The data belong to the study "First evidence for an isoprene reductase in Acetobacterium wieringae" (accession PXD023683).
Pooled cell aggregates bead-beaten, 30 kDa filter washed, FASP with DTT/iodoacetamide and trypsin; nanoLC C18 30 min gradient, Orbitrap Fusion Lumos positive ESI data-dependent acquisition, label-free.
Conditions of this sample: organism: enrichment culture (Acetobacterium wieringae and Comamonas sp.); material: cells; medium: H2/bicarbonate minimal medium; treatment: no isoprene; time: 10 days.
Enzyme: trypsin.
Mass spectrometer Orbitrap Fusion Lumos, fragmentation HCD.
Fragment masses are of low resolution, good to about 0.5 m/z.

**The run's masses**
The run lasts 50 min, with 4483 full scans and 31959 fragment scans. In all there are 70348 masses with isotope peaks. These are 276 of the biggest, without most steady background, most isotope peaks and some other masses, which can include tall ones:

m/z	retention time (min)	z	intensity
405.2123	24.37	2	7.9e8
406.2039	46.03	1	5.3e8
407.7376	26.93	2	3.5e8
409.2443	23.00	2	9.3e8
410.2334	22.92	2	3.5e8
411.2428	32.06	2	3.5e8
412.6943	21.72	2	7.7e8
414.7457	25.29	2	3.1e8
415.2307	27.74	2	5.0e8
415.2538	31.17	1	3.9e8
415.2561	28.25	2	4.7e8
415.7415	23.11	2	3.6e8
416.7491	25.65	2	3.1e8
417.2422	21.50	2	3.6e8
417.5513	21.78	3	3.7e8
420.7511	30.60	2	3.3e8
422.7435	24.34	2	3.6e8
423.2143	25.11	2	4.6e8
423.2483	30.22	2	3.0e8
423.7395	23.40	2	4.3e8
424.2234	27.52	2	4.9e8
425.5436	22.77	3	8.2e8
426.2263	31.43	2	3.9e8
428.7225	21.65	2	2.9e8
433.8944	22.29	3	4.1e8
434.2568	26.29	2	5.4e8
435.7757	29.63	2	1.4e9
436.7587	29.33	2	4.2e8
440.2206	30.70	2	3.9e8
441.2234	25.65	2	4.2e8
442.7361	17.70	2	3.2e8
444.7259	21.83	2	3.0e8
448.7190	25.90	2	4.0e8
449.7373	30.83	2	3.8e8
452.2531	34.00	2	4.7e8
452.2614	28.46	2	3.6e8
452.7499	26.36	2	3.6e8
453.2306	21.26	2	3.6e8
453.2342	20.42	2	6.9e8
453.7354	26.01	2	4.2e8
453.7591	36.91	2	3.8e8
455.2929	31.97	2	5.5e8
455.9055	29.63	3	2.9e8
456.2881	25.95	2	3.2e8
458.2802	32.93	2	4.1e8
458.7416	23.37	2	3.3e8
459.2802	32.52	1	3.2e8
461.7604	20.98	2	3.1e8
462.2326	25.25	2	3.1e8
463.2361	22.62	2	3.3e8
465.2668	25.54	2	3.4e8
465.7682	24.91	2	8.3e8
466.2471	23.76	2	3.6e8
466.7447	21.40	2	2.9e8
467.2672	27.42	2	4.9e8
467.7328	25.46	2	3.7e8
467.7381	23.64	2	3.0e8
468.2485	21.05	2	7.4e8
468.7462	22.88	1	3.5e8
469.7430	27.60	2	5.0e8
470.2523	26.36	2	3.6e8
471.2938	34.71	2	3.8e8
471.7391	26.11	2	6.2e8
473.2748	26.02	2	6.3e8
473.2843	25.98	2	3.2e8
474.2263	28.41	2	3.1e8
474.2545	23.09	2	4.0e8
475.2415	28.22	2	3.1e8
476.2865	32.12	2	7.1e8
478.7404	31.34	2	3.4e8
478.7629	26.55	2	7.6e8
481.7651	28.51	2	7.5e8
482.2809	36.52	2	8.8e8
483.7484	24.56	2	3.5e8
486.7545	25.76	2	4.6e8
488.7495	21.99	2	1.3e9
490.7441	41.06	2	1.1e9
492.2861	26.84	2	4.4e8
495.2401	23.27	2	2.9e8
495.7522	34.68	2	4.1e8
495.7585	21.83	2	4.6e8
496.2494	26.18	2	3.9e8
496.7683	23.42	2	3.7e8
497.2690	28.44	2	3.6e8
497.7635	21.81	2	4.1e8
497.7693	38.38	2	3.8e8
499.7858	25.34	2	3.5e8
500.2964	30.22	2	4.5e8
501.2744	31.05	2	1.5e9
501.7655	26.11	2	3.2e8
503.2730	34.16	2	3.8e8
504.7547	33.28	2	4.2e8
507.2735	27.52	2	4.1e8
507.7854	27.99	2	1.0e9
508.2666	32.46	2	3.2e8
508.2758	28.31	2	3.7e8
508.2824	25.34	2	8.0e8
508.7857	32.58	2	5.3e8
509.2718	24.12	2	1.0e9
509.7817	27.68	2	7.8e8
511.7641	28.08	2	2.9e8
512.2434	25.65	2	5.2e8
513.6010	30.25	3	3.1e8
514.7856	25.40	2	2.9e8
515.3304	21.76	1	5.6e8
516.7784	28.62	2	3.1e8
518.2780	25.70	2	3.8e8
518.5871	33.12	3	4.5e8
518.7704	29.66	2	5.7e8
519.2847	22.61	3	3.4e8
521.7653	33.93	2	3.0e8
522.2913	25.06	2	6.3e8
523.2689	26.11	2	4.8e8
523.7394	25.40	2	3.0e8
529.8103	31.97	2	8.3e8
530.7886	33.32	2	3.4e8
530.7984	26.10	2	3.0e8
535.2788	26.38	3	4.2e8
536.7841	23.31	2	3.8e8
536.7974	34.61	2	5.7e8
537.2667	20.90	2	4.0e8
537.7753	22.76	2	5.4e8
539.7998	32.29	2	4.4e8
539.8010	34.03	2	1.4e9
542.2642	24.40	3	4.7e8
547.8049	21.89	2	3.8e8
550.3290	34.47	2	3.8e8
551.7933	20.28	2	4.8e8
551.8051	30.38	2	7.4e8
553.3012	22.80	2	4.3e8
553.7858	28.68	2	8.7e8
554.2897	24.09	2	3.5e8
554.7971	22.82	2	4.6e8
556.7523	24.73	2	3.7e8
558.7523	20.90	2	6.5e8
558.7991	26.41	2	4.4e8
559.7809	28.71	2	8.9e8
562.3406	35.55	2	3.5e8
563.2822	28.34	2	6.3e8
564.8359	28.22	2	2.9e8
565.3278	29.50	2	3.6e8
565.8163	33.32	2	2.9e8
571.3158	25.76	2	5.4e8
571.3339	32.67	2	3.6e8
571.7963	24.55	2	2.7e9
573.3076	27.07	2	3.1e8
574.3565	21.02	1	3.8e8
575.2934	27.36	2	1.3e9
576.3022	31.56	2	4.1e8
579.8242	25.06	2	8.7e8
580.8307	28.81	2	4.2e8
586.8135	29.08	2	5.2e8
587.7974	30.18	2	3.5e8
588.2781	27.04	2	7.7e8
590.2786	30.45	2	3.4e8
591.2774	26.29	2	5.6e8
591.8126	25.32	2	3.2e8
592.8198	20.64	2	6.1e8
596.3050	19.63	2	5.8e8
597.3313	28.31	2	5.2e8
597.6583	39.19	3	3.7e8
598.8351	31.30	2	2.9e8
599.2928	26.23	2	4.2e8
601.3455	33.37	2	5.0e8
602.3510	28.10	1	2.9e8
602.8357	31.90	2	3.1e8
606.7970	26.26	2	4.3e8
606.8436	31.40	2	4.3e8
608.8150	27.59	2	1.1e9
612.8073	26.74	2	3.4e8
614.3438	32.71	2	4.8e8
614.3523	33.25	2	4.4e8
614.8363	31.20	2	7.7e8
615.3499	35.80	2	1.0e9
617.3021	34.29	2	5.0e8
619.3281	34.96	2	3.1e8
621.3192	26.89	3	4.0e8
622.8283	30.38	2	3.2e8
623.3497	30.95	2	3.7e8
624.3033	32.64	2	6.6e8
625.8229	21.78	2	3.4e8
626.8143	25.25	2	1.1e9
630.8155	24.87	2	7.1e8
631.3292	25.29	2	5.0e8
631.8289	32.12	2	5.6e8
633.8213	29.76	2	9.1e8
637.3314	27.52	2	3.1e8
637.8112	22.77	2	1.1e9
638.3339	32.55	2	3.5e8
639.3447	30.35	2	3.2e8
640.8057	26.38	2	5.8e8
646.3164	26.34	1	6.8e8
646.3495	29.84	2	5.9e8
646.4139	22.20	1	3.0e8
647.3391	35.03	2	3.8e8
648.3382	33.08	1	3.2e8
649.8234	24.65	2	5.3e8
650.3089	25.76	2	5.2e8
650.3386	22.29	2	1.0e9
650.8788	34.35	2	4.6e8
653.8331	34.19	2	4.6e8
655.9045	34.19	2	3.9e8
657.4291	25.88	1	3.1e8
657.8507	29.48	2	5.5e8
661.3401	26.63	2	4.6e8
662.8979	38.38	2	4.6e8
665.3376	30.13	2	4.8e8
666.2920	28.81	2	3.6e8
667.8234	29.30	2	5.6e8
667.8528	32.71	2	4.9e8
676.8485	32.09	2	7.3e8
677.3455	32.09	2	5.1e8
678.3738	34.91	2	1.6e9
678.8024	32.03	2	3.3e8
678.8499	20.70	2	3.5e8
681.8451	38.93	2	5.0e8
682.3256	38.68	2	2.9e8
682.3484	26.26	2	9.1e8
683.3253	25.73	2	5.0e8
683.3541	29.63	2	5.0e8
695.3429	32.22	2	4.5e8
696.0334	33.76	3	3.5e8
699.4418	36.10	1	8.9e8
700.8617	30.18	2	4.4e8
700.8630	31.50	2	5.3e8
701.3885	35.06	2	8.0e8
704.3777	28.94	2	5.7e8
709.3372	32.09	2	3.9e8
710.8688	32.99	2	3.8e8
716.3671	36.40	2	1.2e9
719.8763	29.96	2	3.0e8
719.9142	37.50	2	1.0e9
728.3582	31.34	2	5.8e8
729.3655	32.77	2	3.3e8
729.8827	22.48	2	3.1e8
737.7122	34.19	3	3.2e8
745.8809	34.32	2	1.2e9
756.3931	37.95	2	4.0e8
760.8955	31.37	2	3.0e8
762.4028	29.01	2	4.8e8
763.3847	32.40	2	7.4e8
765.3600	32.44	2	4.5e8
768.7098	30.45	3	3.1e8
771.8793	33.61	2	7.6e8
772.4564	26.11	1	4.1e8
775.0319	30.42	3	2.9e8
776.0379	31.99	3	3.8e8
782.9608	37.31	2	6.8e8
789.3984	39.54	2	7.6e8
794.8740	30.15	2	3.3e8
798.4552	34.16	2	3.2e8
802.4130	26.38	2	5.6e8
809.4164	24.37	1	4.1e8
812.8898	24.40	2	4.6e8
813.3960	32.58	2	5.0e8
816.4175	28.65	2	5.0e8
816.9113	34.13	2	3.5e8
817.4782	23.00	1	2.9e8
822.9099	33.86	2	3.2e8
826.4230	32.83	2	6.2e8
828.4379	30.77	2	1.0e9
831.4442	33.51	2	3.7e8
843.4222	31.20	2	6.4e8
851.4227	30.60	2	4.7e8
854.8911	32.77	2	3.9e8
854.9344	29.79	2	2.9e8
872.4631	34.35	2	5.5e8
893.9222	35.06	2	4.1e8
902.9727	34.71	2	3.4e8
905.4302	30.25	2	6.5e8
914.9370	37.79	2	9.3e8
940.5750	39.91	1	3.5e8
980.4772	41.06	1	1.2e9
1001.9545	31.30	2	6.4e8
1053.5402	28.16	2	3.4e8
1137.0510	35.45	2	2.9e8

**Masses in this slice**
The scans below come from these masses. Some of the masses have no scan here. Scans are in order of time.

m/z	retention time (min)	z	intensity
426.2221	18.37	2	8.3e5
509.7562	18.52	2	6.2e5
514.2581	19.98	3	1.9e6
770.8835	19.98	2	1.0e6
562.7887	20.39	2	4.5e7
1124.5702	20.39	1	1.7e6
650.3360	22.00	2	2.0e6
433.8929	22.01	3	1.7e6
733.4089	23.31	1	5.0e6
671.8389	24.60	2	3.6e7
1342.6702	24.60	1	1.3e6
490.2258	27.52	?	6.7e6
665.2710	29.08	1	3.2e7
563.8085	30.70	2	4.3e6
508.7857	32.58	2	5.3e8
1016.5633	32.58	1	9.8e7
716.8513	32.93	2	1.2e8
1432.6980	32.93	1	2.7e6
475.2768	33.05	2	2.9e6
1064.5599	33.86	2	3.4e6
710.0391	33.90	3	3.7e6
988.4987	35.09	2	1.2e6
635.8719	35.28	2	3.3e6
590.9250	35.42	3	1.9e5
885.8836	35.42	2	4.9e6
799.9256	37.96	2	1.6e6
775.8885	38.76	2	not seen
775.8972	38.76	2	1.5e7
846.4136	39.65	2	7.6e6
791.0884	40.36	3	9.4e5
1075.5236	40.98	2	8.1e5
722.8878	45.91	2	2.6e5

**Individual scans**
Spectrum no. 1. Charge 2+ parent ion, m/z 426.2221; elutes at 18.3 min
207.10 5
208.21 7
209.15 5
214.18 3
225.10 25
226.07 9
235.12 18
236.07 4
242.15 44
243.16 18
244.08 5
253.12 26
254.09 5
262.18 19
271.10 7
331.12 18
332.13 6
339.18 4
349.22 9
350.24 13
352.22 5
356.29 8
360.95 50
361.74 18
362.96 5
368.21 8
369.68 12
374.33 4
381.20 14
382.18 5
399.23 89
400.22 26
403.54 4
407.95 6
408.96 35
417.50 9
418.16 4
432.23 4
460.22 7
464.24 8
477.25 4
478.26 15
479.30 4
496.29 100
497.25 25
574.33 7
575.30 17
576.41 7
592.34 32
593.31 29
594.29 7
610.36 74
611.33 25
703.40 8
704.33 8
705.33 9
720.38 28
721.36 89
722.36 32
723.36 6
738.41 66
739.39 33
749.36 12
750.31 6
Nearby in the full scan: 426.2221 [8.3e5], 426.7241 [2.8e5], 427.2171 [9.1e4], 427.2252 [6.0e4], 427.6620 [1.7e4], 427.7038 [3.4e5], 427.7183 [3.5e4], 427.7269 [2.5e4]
Candidates:
1. IQNPHDK (confidence 0.99)
What each peak is: {"y4": 496.29, "y3": 399.23, "y5": 610.36, "y6": 738.41, "b2": 242.15, "y6 isotope": 739.39, "y6-H2O": 720.38, "y3 isotope": 400.22, "b2-NH3": 225.10, "y5 isotope": 611.33, "y4 isotope": 497.25, "y2": 262.18, "y4-H2O": 478.26, "y3-H2O": 381.20, "y6 2+": 369.68, "precursor-H2O 2+": 417.50, "b6": 705.33, "b3": 356.29, "b3-NH3": 339.18, "a2": 214.18}

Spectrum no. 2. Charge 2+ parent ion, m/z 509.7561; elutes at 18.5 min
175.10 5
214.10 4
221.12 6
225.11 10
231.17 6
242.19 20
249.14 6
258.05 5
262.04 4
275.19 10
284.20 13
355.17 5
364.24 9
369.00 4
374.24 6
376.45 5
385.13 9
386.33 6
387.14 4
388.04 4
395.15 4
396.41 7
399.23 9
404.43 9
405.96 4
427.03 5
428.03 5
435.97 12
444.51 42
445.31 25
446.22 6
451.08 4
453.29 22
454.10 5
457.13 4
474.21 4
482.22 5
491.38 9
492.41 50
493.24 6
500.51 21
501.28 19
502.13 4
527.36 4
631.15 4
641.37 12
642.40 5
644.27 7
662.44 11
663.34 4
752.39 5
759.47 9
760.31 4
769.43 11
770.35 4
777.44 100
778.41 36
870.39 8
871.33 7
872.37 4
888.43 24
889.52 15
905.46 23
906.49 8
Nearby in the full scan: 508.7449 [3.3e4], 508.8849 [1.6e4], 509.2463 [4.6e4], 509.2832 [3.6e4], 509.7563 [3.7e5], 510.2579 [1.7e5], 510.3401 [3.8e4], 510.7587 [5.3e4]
Candidates:
1. LQDEEEKK (confidence 0.99)
What each peak is: {"y6": 777.44, "y7-H2O 2+": 444.51, "y6 isotope": 778.41, "y7-NH3": 888.43, "y7": 905.46, "y7 2+": 453.29, "b2": 242.19, "y7-NH3 isotope": 889.52, "y5": 662.44, "y2": 275.19, "b2-NH3": 225.11, "y3": 404.43, "y6-H2O": 759.47, "y7 isotope": 906.49, "y5 isotope": 663.34}

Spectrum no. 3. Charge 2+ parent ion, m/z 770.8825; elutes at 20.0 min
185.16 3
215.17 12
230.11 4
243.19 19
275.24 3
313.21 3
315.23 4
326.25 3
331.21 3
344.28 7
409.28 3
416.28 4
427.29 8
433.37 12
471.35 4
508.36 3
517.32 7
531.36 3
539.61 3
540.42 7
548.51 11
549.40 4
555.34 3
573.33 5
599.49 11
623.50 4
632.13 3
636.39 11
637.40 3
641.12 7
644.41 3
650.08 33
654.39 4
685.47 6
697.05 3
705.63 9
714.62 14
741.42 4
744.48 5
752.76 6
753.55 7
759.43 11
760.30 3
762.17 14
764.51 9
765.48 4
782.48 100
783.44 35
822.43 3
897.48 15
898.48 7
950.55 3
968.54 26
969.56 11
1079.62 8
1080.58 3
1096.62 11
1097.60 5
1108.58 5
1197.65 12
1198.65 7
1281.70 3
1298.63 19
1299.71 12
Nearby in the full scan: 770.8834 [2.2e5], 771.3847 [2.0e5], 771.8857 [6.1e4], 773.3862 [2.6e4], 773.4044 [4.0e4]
Candidates:
1. IETTQADPHDGTKK (confidence 0.99)
What each peak is: {"y7": 782.48, "y7 isotope": 783.44, "y12 2+": 650.08, "y9": 968.54, "b2": 243.19, "y12": 1298.63, "y8": 897.48, "y13 2+": 714.62, "precursor-H2O 2+": 762.17, "a2": 215.17, "y12 isotope": 1299.71, "y11": 1197.65, "y4": 433.37, "y10": 1096.62, "y11 2+": 599.49, "y9 isotope": 969.56, "y5": 548.51, "b7": 759.43, "y7-H2O": 764.51, "y13-H2O 2+": 705.63, "y10-NH3": 1079.62, "b4-H2O": 427.29, "y11 isotope": 1198.65, "y8 isotope": 898.48, "b3": 344.28, "y6": 685.47, "y10 isotope": 1097.60, "b10": 1108.58, "b5": 573.33, "b7-H2O": 741.42, "y4-NH3": 416.28, "y5 isotope": 549.40, "y5-NH3": 531.36, "b3-H2O": 326.25, "y9-H2O": 950.55, "y2": 275.24, "b7 isotope": 760.30, "b5-H2O": 555.34, "y12-NH3": 1281.70, "b6": 644.41}

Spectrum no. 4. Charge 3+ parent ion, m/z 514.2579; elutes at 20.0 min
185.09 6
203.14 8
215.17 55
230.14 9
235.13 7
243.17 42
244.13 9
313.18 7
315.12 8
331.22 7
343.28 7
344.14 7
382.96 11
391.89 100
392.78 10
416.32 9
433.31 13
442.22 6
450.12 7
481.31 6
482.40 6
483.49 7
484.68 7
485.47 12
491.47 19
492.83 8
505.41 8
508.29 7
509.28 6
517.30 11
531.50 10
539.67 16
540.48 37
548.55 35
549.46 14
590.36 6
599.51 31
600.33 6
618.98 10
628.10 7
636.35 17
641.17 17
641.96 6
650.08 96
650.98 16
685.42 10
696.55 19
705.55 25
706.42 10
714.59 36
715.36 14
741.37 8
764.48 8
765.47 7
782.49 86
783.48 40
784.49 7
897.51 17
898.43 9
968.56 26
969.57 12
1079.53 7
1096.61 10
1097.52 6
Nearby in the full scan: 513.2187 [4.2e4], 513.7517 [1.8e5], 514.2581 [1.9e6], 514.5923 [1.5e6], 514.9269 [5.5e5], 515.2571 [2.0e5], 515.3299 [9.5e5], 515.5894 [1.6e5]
Same neutral mass as scan 3, at another charge and at about the same time. The peaks in common include that scan's y6, y7, y8, y9, y10, y11 2+, y12 2+ and y13 2+.
Candidates:
1. IETTQADPHDGTKK (confidence 0.99)
What each peak is: {"y7 2+": 391.89, "y12 2+": 650.08, "y7": 782.49, "a2": 215.17, "b2": 243.17, "y7 isotope": 783.48, "y13 2+": 714.59, "y5 or y10 2+": 548.55, "y11 2+": 599.51, "y9": 968.56, "y13-H2O 2+": 705.55, "y8": 897.51, "y4": 433.31, "y9 isotope": 969.57, "y7-H2O 2+": 382.96, "y6": 685.42, "y10": 1096.61, "y8 isotope": 898.43, "y4-NH3": 416.32, "y7-H2O": 764.48, "b7-H2O": 741.37, "b3": 344.14, "y6 2+": 343.28, "y10-NH3": 1079.53, "y10 isotope": 1097.52, "y11-H2O 2+": 590.36}

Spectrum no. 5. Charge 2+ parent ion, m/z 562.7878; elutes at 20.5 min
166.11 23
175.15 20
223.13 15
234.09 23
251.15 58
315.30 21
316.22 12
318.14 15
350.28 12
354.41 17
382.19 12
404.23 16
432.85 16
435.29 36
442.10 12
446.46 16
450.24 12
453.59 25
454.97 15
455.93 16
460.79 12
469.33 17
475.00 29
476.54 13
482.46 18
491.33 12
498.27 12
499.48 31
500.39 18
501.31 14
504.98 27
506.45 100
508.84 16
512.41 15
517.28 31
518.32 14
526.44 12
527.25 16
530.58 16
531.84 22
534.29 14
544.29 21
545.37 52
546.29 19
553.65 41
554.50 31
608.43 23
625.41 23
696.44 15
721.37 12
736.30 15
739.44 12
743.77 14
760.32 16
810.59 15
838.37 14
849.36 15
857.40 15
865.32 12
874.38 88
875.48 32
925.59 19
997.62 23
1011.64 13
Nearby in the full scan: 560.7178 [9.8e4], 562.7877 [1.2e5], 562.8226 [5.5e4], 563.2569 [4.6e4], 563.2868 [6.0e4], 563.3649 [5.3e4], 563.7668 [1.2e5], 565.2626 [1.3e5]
Candidates:
1. IHNQDIQEK (confidence 0.99)
What each peak is: {"y8 2+": 506.45, "y7": 874.38, "b2": 251.15, "precursor-H2O 2+": 553.65, "y7 isotope": 875.48, "y4": 517.28, "b5": 608.43, "y6": 760.32, "y3": 404.23, "y7-NH3": 857.40, "b7": 849.36, "a2": 223.13, "y4 isotope": 518.32, "y8": 1011.64, "b6": 721.37}

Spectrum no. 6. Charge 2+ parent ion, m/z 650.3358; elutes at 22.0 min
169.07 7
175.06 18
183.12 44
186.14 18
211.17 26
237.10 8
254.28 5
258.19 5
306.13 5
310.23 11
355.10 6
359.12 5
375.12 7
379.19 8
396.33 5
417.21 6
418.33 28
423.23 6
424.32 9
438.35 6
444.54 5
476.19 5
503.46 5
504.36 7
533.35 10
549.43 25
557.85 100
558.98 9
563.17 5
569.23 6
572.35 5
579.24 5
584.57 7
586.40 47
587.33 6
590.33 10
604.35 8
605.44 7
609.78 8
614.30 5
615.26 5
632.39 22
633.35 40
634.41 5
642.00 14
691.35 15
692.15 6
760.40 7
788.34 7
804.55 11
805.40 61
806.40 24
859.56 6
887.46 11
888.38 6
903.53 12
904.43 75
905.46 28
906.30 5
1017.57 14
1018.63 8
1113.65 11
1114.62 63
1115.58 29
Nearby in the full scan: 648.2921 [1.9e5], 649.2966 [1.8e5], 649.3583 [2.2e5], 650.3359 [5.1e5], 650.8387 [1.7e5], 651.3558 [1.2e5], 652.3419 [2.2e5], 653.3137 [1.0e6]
Candidates:
1. GKPIVNSADAGDR (confidence 0.99)
What each peak is: {"y11 2+": 557.85, "y9": 904.43, "y11": 1114.62, "y8": 805.40, "y11 isotope": 1115.58, "y4": 418.33, "y9 isotope": 905.46, "y8 isotope": 806.40, "b2": 186.14, "y1": 175.06, "y7": 691.35, "y10": 1017.57, "y9-NH3": 887.46, "y5": 533.35, "b4-NH3": 379.19, "y6": 604.35, "y10 isotope": 1018.63, "y8-NH3": 788.34, "b2-NH3": 169.07, "y9-NH3 isotope": 888.38, "b4": 396.33}

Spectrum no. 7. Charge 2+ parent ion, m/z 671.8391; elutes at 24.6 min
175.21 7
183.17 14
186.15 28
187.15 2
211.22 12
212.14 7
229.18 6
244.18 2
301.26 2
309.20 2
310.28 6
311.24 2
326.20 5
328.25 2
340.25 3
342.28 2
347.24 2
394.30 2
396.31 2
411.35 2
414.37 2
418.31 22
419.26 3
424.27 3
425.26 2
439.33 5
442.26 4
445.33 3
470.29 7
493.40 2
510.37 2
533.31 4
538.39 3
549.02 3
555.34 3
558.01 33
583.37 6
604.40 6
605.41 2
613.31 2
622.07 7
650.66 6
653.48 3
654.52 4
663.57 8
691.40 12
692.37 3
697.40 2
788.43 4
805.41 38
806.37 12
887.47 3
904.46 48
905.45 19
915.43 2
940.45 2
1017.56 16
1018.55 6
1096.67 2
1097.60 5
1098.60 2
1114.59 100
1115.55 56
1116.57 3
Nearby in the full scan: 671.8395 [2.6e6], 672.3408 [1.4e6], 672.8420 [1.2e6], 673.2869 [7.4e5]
Compared with scan 6, the neutral mass is about 43.01 Da heavier. Recurring here: that scan's y5, y6, y7, y8, y9, y10, y11 and y11 2+. Shifted by that mass: scan 6's b2 to 229.18, b4 to 439.33.
Candidates:
1. (carb)-GKPIVNSADAGDR (confidence 0.85)
What each peak is: {"y11": 1114.59, "y11 isotope": 1115.55, "y9": 904.46, "y8": 805.41, "y11 2+": 558.01, "y4": 418.31, "y9 isotope": 905.45, "y10": 1017.56, "y8 isotope": 806.37, "y7": 691.40, "b2-H2O": 211.22, "y1": 175.21, "y12 2+": 622.07, "b2": 229.18, "y10 isotope": 1018.55, "y6": 604.40, "b4": 439.33, "b3": 326.20, "y11-NH3": 1097.60, "y5": 533.31, "y8-NH3": 788.43, "y7 isotope": 692.37, "y4 isotope": 419.26, "b5": 538.39, "y9-NH3": 887.47, "y11-H2O": 1096.67, "a4": 411.35, "y11-NH3 isotope": 1098.60, "b3-NH3": 309.20, "y3": 347.24, "y6 isotope": 605.41}

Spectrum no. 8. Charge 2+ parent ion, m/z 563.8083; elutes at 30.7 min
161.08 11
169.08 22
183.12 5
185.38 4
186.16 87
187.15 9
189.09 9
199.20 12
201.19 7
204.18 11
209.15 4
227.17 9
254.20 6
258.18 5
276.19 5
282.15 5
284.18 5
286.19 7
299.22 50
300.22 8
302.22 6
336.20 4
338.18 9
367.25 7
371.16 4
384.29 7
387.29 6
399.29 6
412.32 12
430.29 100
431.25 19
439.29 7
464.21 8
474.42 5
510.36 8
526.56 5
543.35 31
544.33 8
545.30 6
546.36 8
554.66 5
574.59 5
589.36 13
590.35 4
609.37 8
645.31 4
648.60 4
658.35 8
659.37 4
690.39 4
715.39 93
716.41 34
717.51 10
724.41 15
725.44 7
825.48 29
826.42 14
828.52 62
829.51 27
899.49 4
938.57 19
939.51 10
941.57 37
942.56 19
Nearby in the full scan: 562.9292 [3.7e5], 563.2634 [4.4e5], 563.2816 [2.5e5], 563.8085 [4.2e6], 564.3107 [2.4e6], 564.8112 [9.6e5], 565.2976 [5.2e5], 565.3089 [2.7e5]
Candidates:
1. GQLIGDIPEGK (confidence 0.99)
What each peak is: {"y4": 430.29, "y7": 715.39, "b2": 186.16, "y8": 828.52, "b3": 299.22, "y9": 941.57, "y7 isotope": 716.41, "y5": 543.35, "y8 isotope": 829.51, "b2-NH3": 169.08, "y4 isotope": 431.25, "y9 isotope": 942.56, "b4": 412.32, "y2": 204.18, "y5 isotope": 544.33, "y6": 658.35, "a4": 384.29, "b3-NH3": 282.15, "y6 isotope": 659.37}

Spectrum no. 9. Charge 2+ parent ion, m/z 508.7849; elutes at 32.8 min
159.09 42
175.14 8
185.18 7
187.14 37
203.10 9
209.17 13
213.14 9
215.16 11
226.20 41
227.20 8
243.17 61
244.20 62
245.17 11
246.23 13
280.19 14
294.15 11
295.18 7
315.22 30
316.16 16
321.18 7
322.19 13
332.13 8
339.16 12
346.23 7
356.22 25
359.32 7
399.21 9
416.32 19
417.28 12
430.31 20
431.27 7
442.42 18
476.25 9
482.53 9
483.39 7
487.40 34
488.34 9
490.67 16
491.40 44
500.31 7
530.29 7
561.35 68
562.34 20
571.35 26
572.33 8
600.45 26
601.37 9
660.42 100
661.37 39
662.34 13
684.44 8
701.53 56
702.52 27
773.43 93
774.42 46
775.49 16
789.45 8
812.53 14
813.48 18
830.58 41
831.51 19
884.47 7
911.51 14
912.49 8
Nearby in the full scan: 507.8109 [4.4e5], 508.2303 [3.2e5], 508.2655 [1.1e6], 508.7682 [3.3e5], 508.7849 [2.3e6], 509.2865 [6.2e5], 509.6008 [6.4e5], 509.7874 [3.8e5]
Candidates:
1. DAETLAGIVK (confidence 0.99)
What each peak is: {"y5 2+": 244.20, "y7": 701.53, "a2": 159.09, "y8": 830.58, "b2": 187.14, "y5": 487.40, "y7 isotope": 702.52, "y6": 600.45, "y4": 416.32, "y8 isotope": 831.51, "y8-NH3": 813.48, "b3": 316.16, "y8-H2O": 812.53, "y2": 246.23, "y5 isotope": 488.34, "b4-H2O": 399.21, "y3": 359.32, "b5": 530.29, "y9-NH3": 884.47}

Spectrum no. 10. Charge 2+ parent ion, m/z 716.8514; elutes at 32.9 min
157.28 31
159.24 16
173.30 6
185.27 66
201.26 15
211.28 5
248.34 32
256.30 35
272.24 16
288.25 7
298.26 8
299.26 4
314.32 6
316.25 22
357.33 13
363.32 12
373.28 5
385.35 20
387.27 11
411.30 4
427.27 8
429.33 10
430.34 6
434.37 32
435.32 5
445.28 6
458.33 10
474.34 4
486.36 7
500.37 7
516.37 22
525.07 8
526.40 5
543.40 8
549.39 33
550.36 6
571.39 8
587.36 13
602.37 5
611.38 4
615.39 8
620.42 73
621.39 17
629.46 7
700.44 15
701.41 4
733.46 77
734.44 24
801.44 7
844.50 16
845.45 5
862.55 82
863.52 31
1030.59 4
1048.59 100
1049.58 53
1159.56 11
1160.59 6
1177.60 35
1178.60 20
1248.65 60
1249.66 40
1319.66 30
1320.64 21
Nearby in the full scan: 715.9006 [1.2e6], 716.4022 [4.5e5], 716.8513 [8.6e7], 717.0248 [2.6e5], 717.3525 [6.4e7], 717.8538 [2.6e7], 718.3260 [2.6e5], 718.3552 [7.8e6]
Candidates:
1. IAAEWEIADADTK (confidence 0.99)
What each peak is: {"y9": 1048.59, "y8": 862.55, "y7": 733.46, "y6": 620.42, "b2": 185.27, "y11": 1248.65, "y9 isotope": 1049.58, "y11 isotope": 1249.66, "y10": 1177.60, "b3": 256.30, "y5": 549.39, "y4": 434.37, "y2": 248.34, "a2": 157.28, "y8 isotope": 863.52, "y12": 1319.66, "y7 isotope": 734.44, "y12 isotope": 1320.64, "y10 isotope": 1178.60, "b4": 385.35, "y6 isotope": 621.39, "y8-H2O": 844.50, "imm. W": 159.24, "b6": 700.44, "a4": 357.33, "y3": 363.32, "y10-H2O": 1159.56, "b5": 571.39, "a5": 543.40, "y9 2+": 525.07, "y5 isotope": 550.36, "y4 isotope": 435.32, "y6-H2O": 602.37, "y9-H2O": 1030.59, "b6 isotope": 701.41}

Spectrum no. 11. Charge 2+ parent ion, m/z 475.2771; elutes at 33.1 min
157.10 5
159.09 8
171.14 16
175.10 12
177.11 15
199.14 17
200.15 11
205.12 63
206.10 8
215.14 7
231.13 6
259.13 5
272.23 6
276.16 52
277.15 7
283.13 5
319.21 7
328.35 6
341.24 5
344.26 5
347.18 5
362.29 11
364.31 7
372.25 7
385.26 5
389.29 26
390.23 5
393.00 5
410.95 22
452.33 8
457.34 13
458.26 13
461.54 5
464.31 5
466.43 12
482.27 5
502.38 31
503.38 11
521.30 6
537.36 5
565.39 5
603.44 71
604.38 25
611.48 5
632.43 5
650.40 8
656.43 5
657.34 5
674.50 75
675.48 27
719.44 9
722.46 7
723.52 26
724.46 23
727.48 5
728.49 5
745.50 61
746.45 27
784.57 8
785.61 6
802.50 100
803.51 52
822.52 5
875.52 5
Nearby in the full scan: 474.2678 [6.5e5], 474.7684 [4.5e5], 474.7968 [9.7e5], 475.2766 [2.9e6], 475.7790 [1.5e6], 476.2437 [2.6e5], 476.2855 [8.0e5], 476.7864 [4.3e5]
Candidates:
1. FGAATLLTR (confidence 0.99)
What each peak is: {"y8": 802.50, "y6": 674.50, "y5": 603.44, "b2": 205.12, "y7": 745.50, "y8 isotope": 803.51, "y2 or b3": 276.16, "y4": 502.38, "y7 isotope": 746.45, "y6 isotope": 675.48, "y3": 389.29, "y5 isotope": 604.38, "a2": 177.11, "y1": 175.10, "precursor-H2O 2+": 466.43, "y4 isotope": 503.38, "y8-H2O": 784.57, "y3-NH3": 372.25, "a4": 319.21, "y7-H2O": 727.48, "y3 isotope": 390.23, "b4": 347.18, "y1-H2O": 157.10}

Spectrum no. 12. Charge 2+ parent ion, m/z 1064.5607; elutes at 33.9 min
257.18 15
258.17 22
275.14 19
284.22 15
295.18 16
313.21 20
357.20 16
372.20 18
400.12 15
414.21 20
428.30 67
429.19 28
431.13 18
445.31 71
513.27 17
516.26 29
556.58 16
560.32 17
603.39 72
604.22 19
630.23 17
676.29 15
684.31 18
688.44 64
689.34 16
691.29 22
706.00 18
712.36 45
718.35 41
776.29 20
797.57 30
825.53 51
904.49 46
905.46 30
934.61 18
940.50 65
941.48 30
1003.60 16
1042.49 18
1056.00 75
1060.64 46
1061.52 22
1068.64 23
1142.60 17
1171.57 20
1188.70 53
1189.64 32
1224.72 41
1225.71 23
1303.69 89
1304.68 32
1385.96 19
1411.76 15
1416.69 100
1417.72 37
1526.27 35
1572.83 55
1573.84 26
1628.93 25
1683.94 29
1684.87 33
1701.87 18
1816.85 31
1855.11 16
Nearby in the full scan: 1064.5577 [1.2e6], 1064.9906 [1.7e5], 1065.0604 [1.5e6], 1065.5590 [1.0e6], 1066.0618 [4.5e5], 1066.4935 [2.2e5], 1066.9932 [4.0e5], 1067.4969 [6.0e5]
Candidates:
1. KALDQGVIDQGVWDSAGLQK (confidence 0.90)
What each peak is: {"y13": 1416.69, "y12": 1303.69, "precursor-H2O 2+": 1056.00, "y6": 603.39, "y4": 445.31, "b4": 428.30, "b9": 940.50, "y15": 1572.83, "y11": 1188.70, "b8": 825.53, "y10": 1060.64, "y8": 904.49, "b7": 712.36, "y7": 718.35, "b12": 1224.72, "y13 isotope": 1417.72, "b16 isotope": 1684.87, "y11 isotope": 1189.64, "y12 isotope": 1304.68, "a8": 797.57, "y8 isotope": 905.46, "b9 isotope": 941.48, "b16": 1683.94, "y5": 516.26, "y15 isotope": 1573.84, "b10": 1068.64, "b12 isotope": 1225.71, "y10 isotope": 1061.52, "y2-NH3": 258.17, "y11-NH3": 1171.57, "b3": 313.21, "y6 isotope": 604.22, "y2": 275.14, "y10-H2O": 1042.49, "b13 2+": 706.00, "b3-H2O": 295.18, "y9": 1003.60, "y2-H2O": 257.18}

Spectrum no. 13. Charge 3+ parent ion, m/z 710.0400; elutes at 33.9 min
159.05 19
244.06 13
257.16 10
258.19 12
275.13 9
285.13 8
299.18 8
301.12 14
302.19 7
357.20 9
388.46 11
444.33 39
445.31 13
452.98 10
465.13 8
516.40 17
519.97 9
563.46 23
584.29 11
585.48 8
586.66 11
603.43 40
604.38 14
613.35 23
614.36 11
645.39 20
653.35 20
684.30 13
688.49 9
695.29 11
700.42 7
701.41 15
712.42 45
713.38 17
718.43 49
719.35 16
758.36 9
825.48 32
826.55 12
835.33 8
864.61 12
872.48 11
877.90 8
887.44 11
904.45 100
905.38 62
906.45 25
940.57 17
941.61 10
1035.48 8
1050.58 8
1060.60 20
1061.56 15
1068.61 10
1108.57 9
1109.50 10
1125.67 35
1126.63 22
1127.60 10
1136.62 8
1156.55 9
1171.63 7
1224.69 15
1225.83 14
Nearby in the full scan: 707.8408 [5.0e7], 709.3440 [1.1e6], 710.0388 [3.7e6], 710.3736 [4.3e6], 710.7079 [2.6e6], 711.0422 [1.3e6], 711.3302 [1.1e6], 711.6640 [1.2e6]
The same neutral mass as scan 12, at another charge and at about the same time. The peaks in common include that scan's b12, y2, y4, y5, y6, y7, y8 and y10.
Candidates:
1. KALDQGVIDQGVWDSAGLQK (confidence 0.99)
What each peak is: {"y8": 904.45, "y8 isotope": 905.38, "y7": 718.43, "b7": 712.42, "y6": 603.43, "b11": 1125.67, "b8": 825.48, "b6": 613.35, "b11 2+": 563.46, "b11 isotope": 1126.63, "y10": 1060.60, "imm. W": 159.05, "y5": 516.40, "b7 isotope": 713.38, "b9": 940.57, "y7 isotope": 719.35, "b12": 1224.69, "y7-NH3": 701.41, "y10 isotope": 1061.56, "b12 isotope": 1225.83, "y6 isotope": 604.38, "y4": 445.31, "b8 isotope": 826.55, "y2-NH3": 258.19, "y8-NH3": 887.44, "b6 isotope": 614.36, "b9 isotope": 941.61, "b10": 1068.61, "y8 2+": 452.98, "y2": 275.13, "y14 2+": 758.36, "b10-H2O": 1050.58, "a3": 285.13, "y11-NH3": 1171.63}

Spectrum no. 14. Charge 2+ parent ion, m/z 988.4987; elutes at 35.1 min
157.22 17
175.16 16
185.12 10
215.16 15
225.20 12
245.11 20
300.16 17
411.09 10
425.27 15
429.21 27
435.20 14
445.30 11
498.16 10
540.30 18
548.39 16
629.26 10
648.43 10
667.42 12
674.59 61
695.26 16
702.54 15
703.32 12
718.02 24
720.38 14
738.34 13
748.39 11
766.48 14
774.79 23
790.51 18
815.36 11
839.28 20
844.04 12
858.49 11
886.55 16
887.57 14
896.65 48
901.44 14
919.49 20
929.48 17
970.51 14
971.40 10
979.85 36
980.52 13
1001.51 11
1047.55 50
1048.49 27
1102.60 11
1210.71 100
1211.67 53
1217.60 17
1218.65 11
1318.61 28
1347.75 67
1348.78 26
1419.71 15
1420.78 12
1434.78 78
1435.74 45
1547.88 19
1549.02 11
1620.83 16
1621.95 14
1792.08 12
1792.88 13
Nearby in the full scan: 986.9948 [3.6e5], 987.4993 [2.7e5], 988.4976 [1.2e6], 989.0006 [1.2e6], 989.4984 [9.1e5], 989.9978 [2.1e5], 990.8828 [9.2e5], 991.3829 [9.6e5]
Candidates:
1. EILSNTTDTDALTQLANR (confidence 0.90)
What each peak is: {"precursor-H2O 2+": 979.85, "y12": 1318.61, "b5-NH3": 540.30, "y11": 1217.60, "y1-H2O": 157.22, "y15": 1620.83, "y8": 886.55, "y1": 175.16, "a2": 215.16, "y13": 1419.71, "y6": 702.54, "b4-H2O": 425.27, "y15 isotope": 1621.95, "b2-H2O": 225.20, "y13 isotope": 1420.78, "y7": 815.36, "y9": 1001.51, "y10": 1102.60, "y11 isotope": 1218.65}

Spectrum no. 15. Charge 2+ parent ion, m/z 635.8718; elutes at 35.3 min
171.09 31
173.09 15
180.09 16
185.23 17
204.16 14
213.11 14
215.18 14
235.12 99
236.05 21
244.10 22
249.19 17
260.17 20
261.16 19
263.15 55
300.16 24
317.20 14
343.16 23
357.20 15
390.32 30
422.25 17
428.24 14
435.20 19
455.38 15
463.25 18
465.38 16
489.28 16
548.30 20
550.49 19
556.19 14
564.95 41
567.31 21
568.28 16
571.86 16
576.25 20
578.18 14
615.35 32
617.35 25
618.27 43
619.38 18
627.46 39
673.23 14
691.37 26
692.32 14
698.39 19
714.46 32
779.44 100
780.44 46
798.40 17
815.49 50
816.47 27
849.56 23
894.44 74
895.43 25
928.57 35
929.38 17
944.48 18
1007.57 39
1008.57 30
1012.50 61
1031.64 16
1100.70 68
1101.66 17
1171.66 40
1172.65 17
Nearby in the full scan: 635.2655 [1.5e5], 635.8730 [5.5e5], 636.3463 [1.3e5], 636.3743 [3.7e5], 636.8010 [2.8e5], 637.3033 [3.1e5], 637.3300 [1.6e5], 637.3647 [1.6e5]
Candidates:
1. VAGDLTVNQLLK (confidence 0.95)
What each peak is: {"y10": 1100.70, "y7": 815.49, "y11": 1171.66, "y8": 928.57, "y5": 615.35, "y6": 714.46, "b2": 171.09, "y7 isotope": 816.47, "b4": 343.16, "y2": 260.17, "y11 isotope": 1172.65, "y8 isotope": 929.38, "y10 isotope": 1101.66, "a5": 428.24}

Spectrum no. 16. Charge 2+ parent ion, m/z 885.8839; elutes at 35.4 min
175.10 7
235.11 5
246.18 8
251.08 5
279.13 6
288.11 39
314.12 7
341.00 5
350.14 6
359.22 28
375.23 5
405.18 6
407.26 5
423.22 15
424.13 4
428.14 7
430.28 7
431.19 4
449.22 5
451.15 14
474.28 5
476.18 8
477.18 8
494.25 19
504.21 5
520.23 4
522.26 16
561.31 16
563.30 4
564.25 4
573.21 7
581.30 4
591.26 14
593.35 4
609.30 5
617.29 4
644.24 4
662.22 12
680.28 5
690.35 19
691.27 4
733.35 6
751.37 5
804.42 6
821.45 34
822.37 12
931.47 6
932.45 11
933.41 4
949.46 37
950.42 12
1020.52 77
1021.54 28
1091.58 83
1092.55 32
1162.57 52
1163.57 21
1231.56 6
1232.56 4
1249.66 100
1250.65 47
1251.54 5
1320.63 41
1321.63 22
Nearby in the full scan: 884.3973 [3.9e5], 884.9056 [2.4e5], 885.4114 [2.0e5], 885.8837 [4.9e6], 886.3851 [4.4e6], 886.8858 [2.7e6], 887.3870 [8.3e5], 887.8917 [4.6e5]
Candidates:
1. N(deam)GDYASAAAQMESDIAR (confidence 0.99)
What each peak is: {"y12": 1249.66, "y10": 1091.58, "y9": 1020.52, "y11": 1162.57, "y12 isotope": 1250.65, "y13": 1320.63, "b3": 288.11, "y8": 949.46, "y7": 821.45, "y10 isotope": 1092.55, "y9 isotope": 1021.54, "y3": 359.22, "y13 isotope": 1321.63, "y11 isotope": 1163.57, "a5": 494.25, "y6": 690.35, "y5": 561.31, "b5": 522.26, "a4": 423.22, "b4": 451.15, "b6-H2O": 591.26, "b10": 950.42, "b9": 822.37, "b7-H2O": 662.22, "y8-NH3 or b10-H2O": 932.45, "y2": 246.18, "y1": 175.10, "y8-H2O": 931.47, "b8-H2O": 733.35, "y12-H2O": 1231.56, "b7": 680.28, "y4": 474.28, "b5-H2O": 504.21, "b6": 609.30, "b8": 751.37, "y6 isotope": 691.27, "a6": 581.30}

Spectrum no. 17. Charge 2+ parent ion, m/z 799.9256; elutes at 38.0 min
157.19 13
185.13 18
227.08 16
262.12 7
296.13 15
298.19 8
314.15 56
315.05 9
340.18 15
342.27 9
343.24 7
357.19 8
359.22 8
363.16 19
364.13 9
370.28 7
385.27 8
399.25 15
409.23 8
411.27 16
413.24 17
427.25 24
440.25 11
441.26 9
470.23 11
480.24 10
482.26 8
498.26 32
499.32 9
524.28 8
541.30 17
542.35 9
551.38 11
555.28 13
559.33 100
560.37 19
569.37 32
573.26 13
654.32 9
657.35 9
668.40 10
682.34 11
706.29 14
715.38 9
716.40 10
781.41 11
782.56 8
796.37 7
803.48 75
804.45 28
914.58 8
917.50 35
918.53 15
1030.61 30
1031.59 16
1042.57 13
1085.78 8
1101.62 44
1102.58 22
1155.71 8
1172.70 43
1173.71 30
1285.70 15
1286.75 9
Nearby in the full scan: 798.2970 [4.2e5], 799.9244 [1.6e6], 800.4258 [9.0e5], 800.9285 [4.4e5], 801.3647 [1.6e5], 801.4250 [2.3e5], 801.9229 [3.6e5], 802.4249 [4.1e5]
Candidates:
1. SPELAALNPFPVTDK (confidence 0.99)
What each peak is: {"y5": 559.33, "y7": 803.48, "b3": 314.15, "y10": 1101.62, "y11": 1172.70, "y8": 917.50, "b5": 498.26, "b6": 569.37, "y9": 1030.61, "y11 isotope": 1173.71, "y7 isotope": 804.45, "b4": 427.25, "y10 isotope": 1102.58, "y3": 363.16, "y5 isotope": 560.37, "b2": 185.13, "a6 or y5-H2O": 541.30, "y9 isotope": 1031.59, "y12": 1285.70, "y8 isotope": 918.53, "a4": 399.25, "b3-H2O": 296.13, "y6": 706.29, "a2": 157.19, "a5": 470.23, "b6-H2O or y10 2+": 551.38, "b7": 682.34, "b5-H2O": 480.24, "y12 isotope": 1286.75, "b5 isotope": 499.32, "b4-H2O": 409.23, "y11-NH3": 1155.71, "b8": 796.37, "y2": 262.12}

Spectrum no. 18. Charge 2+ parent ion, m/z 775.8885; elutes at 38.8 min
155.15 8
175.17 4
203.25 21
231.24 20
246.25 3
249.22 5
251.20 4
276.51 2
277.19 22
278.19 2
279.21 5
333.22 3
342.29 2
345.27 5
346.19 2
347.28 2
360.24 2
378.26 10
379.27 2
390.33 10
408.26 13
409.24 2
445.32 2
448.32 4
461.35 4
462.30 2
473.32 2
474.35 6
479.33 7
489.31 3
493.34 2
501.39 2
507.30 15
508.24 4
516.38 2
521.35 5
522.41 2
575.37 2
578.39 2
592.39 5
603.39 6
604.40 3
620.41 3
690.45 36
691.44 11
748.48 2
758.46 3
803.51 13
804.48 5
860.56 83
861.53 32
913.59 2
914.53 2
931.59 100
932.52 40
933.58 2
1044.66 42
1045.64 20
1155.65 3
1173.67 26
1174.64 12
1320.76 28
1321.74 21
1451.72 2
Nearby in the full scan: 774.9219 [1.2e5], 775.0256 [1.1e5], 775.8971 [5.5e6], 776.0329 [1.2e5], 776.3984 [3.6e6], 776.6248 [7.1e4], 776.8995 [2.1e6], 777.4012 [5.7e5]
Candidates:
1. VMFEIAGISEEVAR (confidence 0.90)
What each peak is: {"y9": 931.59, "y8": 860.56, "y10": 1044.66, "y9 isotope": 932.52, "y6": 690.45, "y12": 1320.76, "y11": 1173.67, "a2": 203.25, "y12 isotope": 1321.74, "b2": 231.24, "y10 isotope": 1045.64, "b4": 507.30, "y7": 803.51, "y11 isotope": 1174.64, "b6": 691.44, "b3": 378.26, "a4": 479.33, "y5": 603.39, "y4": 474.35, "y7 isotope": 804.48, "a5": 592.39, "y3": 345.27, "y1": 175.17, "b4 isotope": 508.24, "b4-H2O": 489.31, "y11-H2O": 1155.65, "y5 isotope": 604.40, "b5": 620.41, "y2": 246.25, "y9-NH3": 914.53, "b7": 748.48, "y11-H2O 2+": 578.39, "y9-H2O": 913.59, "b3 isotope": 379.27, "b3-H2O": 360.24}

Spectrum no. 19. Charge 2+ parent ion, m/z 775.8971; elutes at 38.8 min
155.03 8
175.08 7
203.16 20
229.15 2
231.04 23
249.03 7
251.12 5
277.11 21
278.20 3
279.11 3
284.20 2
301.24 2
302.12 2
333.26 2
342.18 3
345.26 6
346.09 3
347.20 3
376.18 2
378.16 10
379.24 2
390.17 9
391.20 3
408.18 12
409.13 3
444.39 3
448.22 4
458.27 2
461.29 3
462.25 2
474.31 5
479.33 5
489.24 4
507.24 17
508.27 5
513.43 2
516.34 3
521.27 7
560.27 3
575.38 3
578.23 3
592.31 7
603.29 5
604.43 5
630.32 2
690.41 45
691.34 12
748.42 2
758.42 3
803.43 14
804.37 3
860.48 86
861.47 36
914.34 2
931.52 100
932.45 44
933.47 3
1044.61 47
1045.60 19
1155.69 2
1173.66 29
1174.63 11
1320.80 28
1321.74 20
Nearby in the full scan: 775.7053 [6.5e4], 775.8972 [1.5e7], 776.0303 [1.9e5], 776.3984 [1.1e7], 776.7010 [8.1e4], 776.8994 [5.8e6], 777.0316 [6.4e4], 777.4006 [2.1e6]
The same precursor as scan 18 and at about the same time. Shared peaks include scan 18's y5, y6, y7, y8, y9, y10, y11 and y12.
Candidates:
1. VMFEIAGISEEVAR (confidence 0.99)
What each peak is: {"y9": 931.52, "y8": 860.48, "y10": 1044.61, "y6": 690.41, "y9 isotope": 932.45, "y11": 1173.66, "y12": 1320.80, "b2": 231.04, "a2": 203.16, "y12 isotope": 1321.74, "y10 isotope": 1045.60, "b4": 507.24, "y7": 803.43, "b6": 691.34, "y11 isotope": 1174.63, "b3": 378.16, "a5": 592.31, "y1": 175.08, "y3": 345.26, "y5": 603.29, "b4 isotope": 508.27, "y4": 474.31, "a4": 479.33, "b4-H2O": 489.24, "y7 isotope": 804.37, "b3 isotope": 379.24, "y11-H2O": 1155.69, "b7": 748.42, "y2-NH3": 229.15}

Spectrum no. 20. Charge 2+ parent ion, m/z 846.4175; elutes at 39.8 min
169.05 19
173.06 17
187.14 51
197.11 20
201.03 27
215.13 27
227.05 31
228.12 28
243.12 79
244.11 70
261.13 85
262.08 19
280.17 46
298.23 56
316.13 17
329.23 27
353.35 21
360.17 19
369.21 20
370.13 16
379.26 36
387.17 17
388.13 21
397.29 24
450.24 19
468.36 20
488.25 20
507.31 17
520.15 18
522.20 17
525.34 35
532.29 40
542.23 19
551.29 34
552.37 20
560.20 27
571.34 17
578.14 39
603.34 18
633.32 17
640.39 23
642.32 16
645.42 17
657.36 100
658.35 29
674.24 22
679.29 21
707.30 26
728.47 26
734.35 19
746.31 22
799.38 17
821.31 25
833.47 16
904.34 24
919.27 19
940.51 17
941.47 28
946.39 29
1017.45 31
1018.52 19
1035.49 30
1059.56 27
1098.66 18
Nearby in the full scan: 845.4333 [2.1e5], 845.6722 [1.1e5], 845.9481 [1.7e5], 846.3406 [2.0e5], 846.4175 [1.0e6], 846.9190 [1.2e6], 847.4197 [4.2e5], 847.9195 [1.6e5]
Candidates:
1. TIFDTWEAAPVTVQN (confidence 0.99)
What each peak is: {"y6": 657.36, "y2": 261.13, "y2-H2O": 243.12, "a2": 187.14, "b9-H2O": 1017.45, "b9": 1035.49, "b8-H2O": 946.39, "y6 isotope": 658.35, "b2": 215.13, "b5-H2O or y5": 560.20, "y7": 728.47, "b6-H2O": 746.31, "b2-H2O": 197.11, "b9-H2O isotope": 1018.52, "y3": 360.17, "y8": 799.38}

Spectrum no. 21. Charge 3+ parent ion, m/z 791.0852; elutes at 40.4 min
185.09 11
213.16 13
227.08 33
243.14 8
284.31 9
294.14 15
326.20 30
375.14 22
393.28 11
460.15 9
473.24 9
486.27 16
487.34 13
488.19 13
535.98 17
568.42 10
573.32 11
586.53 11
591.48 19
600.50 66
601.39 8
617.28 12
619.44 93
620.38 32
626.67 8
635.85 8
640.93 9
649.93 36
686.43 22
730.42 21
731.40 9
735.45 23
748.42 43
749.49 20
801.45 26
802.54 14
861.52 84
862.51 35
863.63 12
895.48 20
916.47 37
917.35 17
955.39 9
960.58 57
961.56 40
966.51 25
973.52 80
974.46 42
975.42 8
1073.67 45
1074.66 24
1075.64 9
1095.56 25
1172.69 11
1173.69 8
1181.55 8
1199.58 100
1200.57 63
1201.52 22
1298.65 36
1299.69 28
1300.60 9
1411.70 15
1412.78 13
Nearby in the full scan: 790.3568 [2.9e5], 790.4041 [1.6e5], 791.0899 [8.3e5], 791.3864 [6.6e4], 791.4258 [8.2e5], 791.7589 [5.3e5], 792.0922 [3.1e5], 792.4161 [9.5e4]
Candidates:
1. RSELSLDDGPEVLVLEPEVFK (confidence 0.99)
What each peak is: {"b11": 1199.58, "y5": 619.44, "y7": 861.52, "b9": 973.52, "b11 2+": 600.50, "b11 isotope": 1200.57, "y8": 960.58, "y9": 1073.67, "y6": 748.42, "b9 isotope": 974.46, "y8 isotope": 961.56, "b8": 916.47, "b12": 1298.65, "b12 2+": 649.93, "y7 isotope": 862.51, "y5 isotope": 620.38, "b12 isotope": 1299.69, "b7": 801.45, "y9 isotope": 1074.66, "b6": 686.43, "y6-H2O": 730.42, "y6 isotope": 749.49, "b11-H2O 2+": 591.48, "b10 2+": 535.98, "b8 isotope": 917.35, "b4": 486.27, "y2": 294.14, "b13": 1411.70, "b7 isotope": 802.54, "b13 isotope": 1412.78, "b5": 573.32, "y3": 393.28, "y10": 1172.69, "b9-H2O": 955.39, "b12-H2O 2+": 640.93, "y10 isotope": 1173.69, "b11-H2O": 1181.55, "b4 2+": 243.14}

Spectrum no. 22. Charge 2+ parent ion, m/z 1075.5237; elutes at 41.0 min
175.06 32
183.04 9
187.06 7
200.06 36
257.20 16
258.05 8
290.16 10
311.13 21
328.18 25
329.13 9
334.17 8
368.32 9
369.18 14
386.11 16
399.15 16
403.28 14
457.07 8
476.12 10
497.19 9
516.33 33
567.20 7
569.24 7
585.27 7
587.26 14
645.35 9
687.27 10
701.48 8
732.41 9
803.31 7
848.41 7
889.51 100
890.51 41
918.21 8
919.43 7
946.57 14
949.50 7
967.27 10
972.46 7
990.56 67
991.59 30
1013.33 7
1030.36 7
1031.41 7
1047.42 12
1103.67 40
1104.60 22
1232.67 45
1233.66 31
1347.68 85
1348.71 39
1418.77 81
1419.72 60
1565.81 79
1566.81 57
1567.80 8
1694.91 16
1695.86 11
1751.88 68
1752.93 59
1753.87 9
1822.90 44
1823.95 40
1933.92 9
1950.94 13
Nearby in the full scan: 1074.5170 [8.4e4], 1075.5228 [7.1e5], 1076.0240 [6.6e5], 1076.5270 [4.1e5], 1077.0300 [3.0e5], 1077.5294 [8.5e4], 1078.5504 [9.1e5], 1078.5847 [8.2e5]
Candidates:
1. AQQAGEFADEITPFEIIDR (confidence 0.99)
What each peak is: {"y7": 889.51, "y11": 1347.68, "y12": 1418.77, "y13": 1565.81, "y15": 1751.88, "y8": 990.56, "y12 isotope": 1419.72, "y15 isotope": 1752.93, "y13 isotope": 1566.81, "y10": 1232.67, "y16": 1822.90, "y7 isotope": 890.51, "y9": 1103.67, "y16 isotope": 1823.95, "y11 isotope": 1348.71, "b2": 200.06, "y4": 516.33, "y1": 175.06, "y10 isotope": 1233.66, "y8 isotope": 991.59, "b3": 328.18, "y9 isotope": 1104.60, "b3-NH3": 311.13, "b4": 399.15, "y14": 1694.91, "y3": 403.28, "y17": 1950.94, "b10": 1047.42, "y14 isotope": 1695.86, "y2": 290.16, "b2-NH3": 183.04, "b7": 732.41, "y5": 645.35, "y17-NH3": 1933.92, "b8": 803.31, "y8-H2O": 972.46, "b6": 585.27, "y14 2+": 848.41, "b6-H2O": 567.20, "b10-NH3": 1030.36}

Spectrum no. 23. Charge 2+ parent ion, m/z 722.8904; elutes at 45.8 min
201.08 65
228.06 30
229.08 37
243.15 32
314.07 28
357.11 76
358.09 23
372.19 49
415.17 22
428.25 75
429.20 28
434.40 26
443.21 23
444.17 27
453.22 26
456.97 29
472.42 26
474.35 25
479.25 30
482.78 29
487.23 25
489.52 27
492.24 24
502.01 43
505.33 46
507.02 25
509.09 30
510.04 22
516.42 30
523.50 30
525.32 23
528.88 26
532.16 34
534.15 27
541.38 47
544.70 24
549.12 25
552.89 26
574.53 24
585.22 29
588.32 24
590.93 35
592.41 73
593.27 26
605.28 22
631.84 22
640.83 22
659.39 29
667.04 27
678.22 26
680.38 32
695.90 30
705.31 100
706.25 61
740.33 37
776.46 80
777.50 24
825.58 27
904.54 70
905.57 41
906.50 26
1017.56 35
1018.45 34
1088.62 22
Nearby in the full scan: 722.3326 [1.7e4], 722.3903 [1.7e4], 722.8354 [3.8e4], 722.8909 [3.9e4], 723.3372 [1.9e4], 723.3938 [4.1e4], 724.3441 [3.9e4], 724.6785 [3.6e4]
Candidates:
1. (carb)-AIEALQAISAATSR (confidence 0.85)
What each peak is: {"y7": 705.31, "y8": 776.46, "b3": 357.11, "b4": 428.25, "y6": 592.41, "y9": 904.54, "b5": 541.38, "y5": 505.33, "y9 isotope": 905.57, "b7": 740.33, "y10": 1017.56, "b2": 228.06, "b4 isotope": 429.20, "y4": 434.40, "y6 isotope": 593.27, "y8 isotope": 777.50, "b3 isotope": 358.09, "y11": 1088.62}

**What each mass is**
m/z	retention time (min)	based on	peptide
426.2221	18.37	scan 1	IQNPHDK
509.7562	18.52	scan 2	LQDEEEKK
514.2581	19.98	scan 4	IETTQADPHDGTKK
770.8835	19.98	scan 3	IETTQADPHDGTKK
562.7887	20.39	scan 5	IHNQDIQEK
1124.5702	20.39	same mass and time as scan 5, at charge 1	IHNQDIQEK
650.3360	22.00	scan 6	GKPIVNSADAGDR
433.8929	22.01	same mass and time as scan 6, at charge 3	GKPIVNSADAGDR
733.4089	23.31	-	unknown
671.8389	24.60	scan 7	(carb)-GKPIVNSADAGDR
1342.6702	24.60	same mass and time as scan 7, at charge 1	(carb)-GKPIVNSADAGDR
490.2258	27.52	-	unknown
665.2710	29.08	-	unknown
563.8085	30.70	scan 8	GQLIGDIPEGK
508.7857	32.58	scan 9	DAETLAGIVK
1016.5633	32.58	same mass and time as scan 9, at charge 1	DAETLAGIVK
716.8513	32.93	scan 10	IAAEWEIADADTK
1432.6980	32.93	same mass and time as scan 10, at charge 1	IAAEWEIADADTK
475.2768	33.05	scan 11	FGAATLLTR
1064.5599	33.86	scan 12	KALDQGVIDQGVWDSAGLQK
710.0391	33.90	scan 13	KALDQGVIDQGVWDSAGLQK
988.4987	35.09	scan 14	EILSNTTDTDALTQLANR
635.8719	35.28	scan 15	VAGDLTVNQLLK
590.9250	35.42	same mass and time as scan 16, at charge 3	N(deam)GDYASAAAQMESDIAR
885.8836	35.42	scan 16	N(deam)GDYASAAAQMESDIAR
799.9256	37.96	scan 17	SPELAALNPFPVTDK
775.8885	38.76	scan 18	VMFEIAGISEEVAR
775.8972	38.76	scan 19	VMFEIAGISEEVAR
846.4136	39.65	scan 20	TIFDTWEAAPVTVQN
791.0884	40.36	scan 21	RSELSLDDGPEVLVLEPEVFK
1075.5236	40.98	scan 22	AQQAGEFADEITPFEIIDR
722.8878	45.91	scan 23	(carb)-AIEALQAISAATSR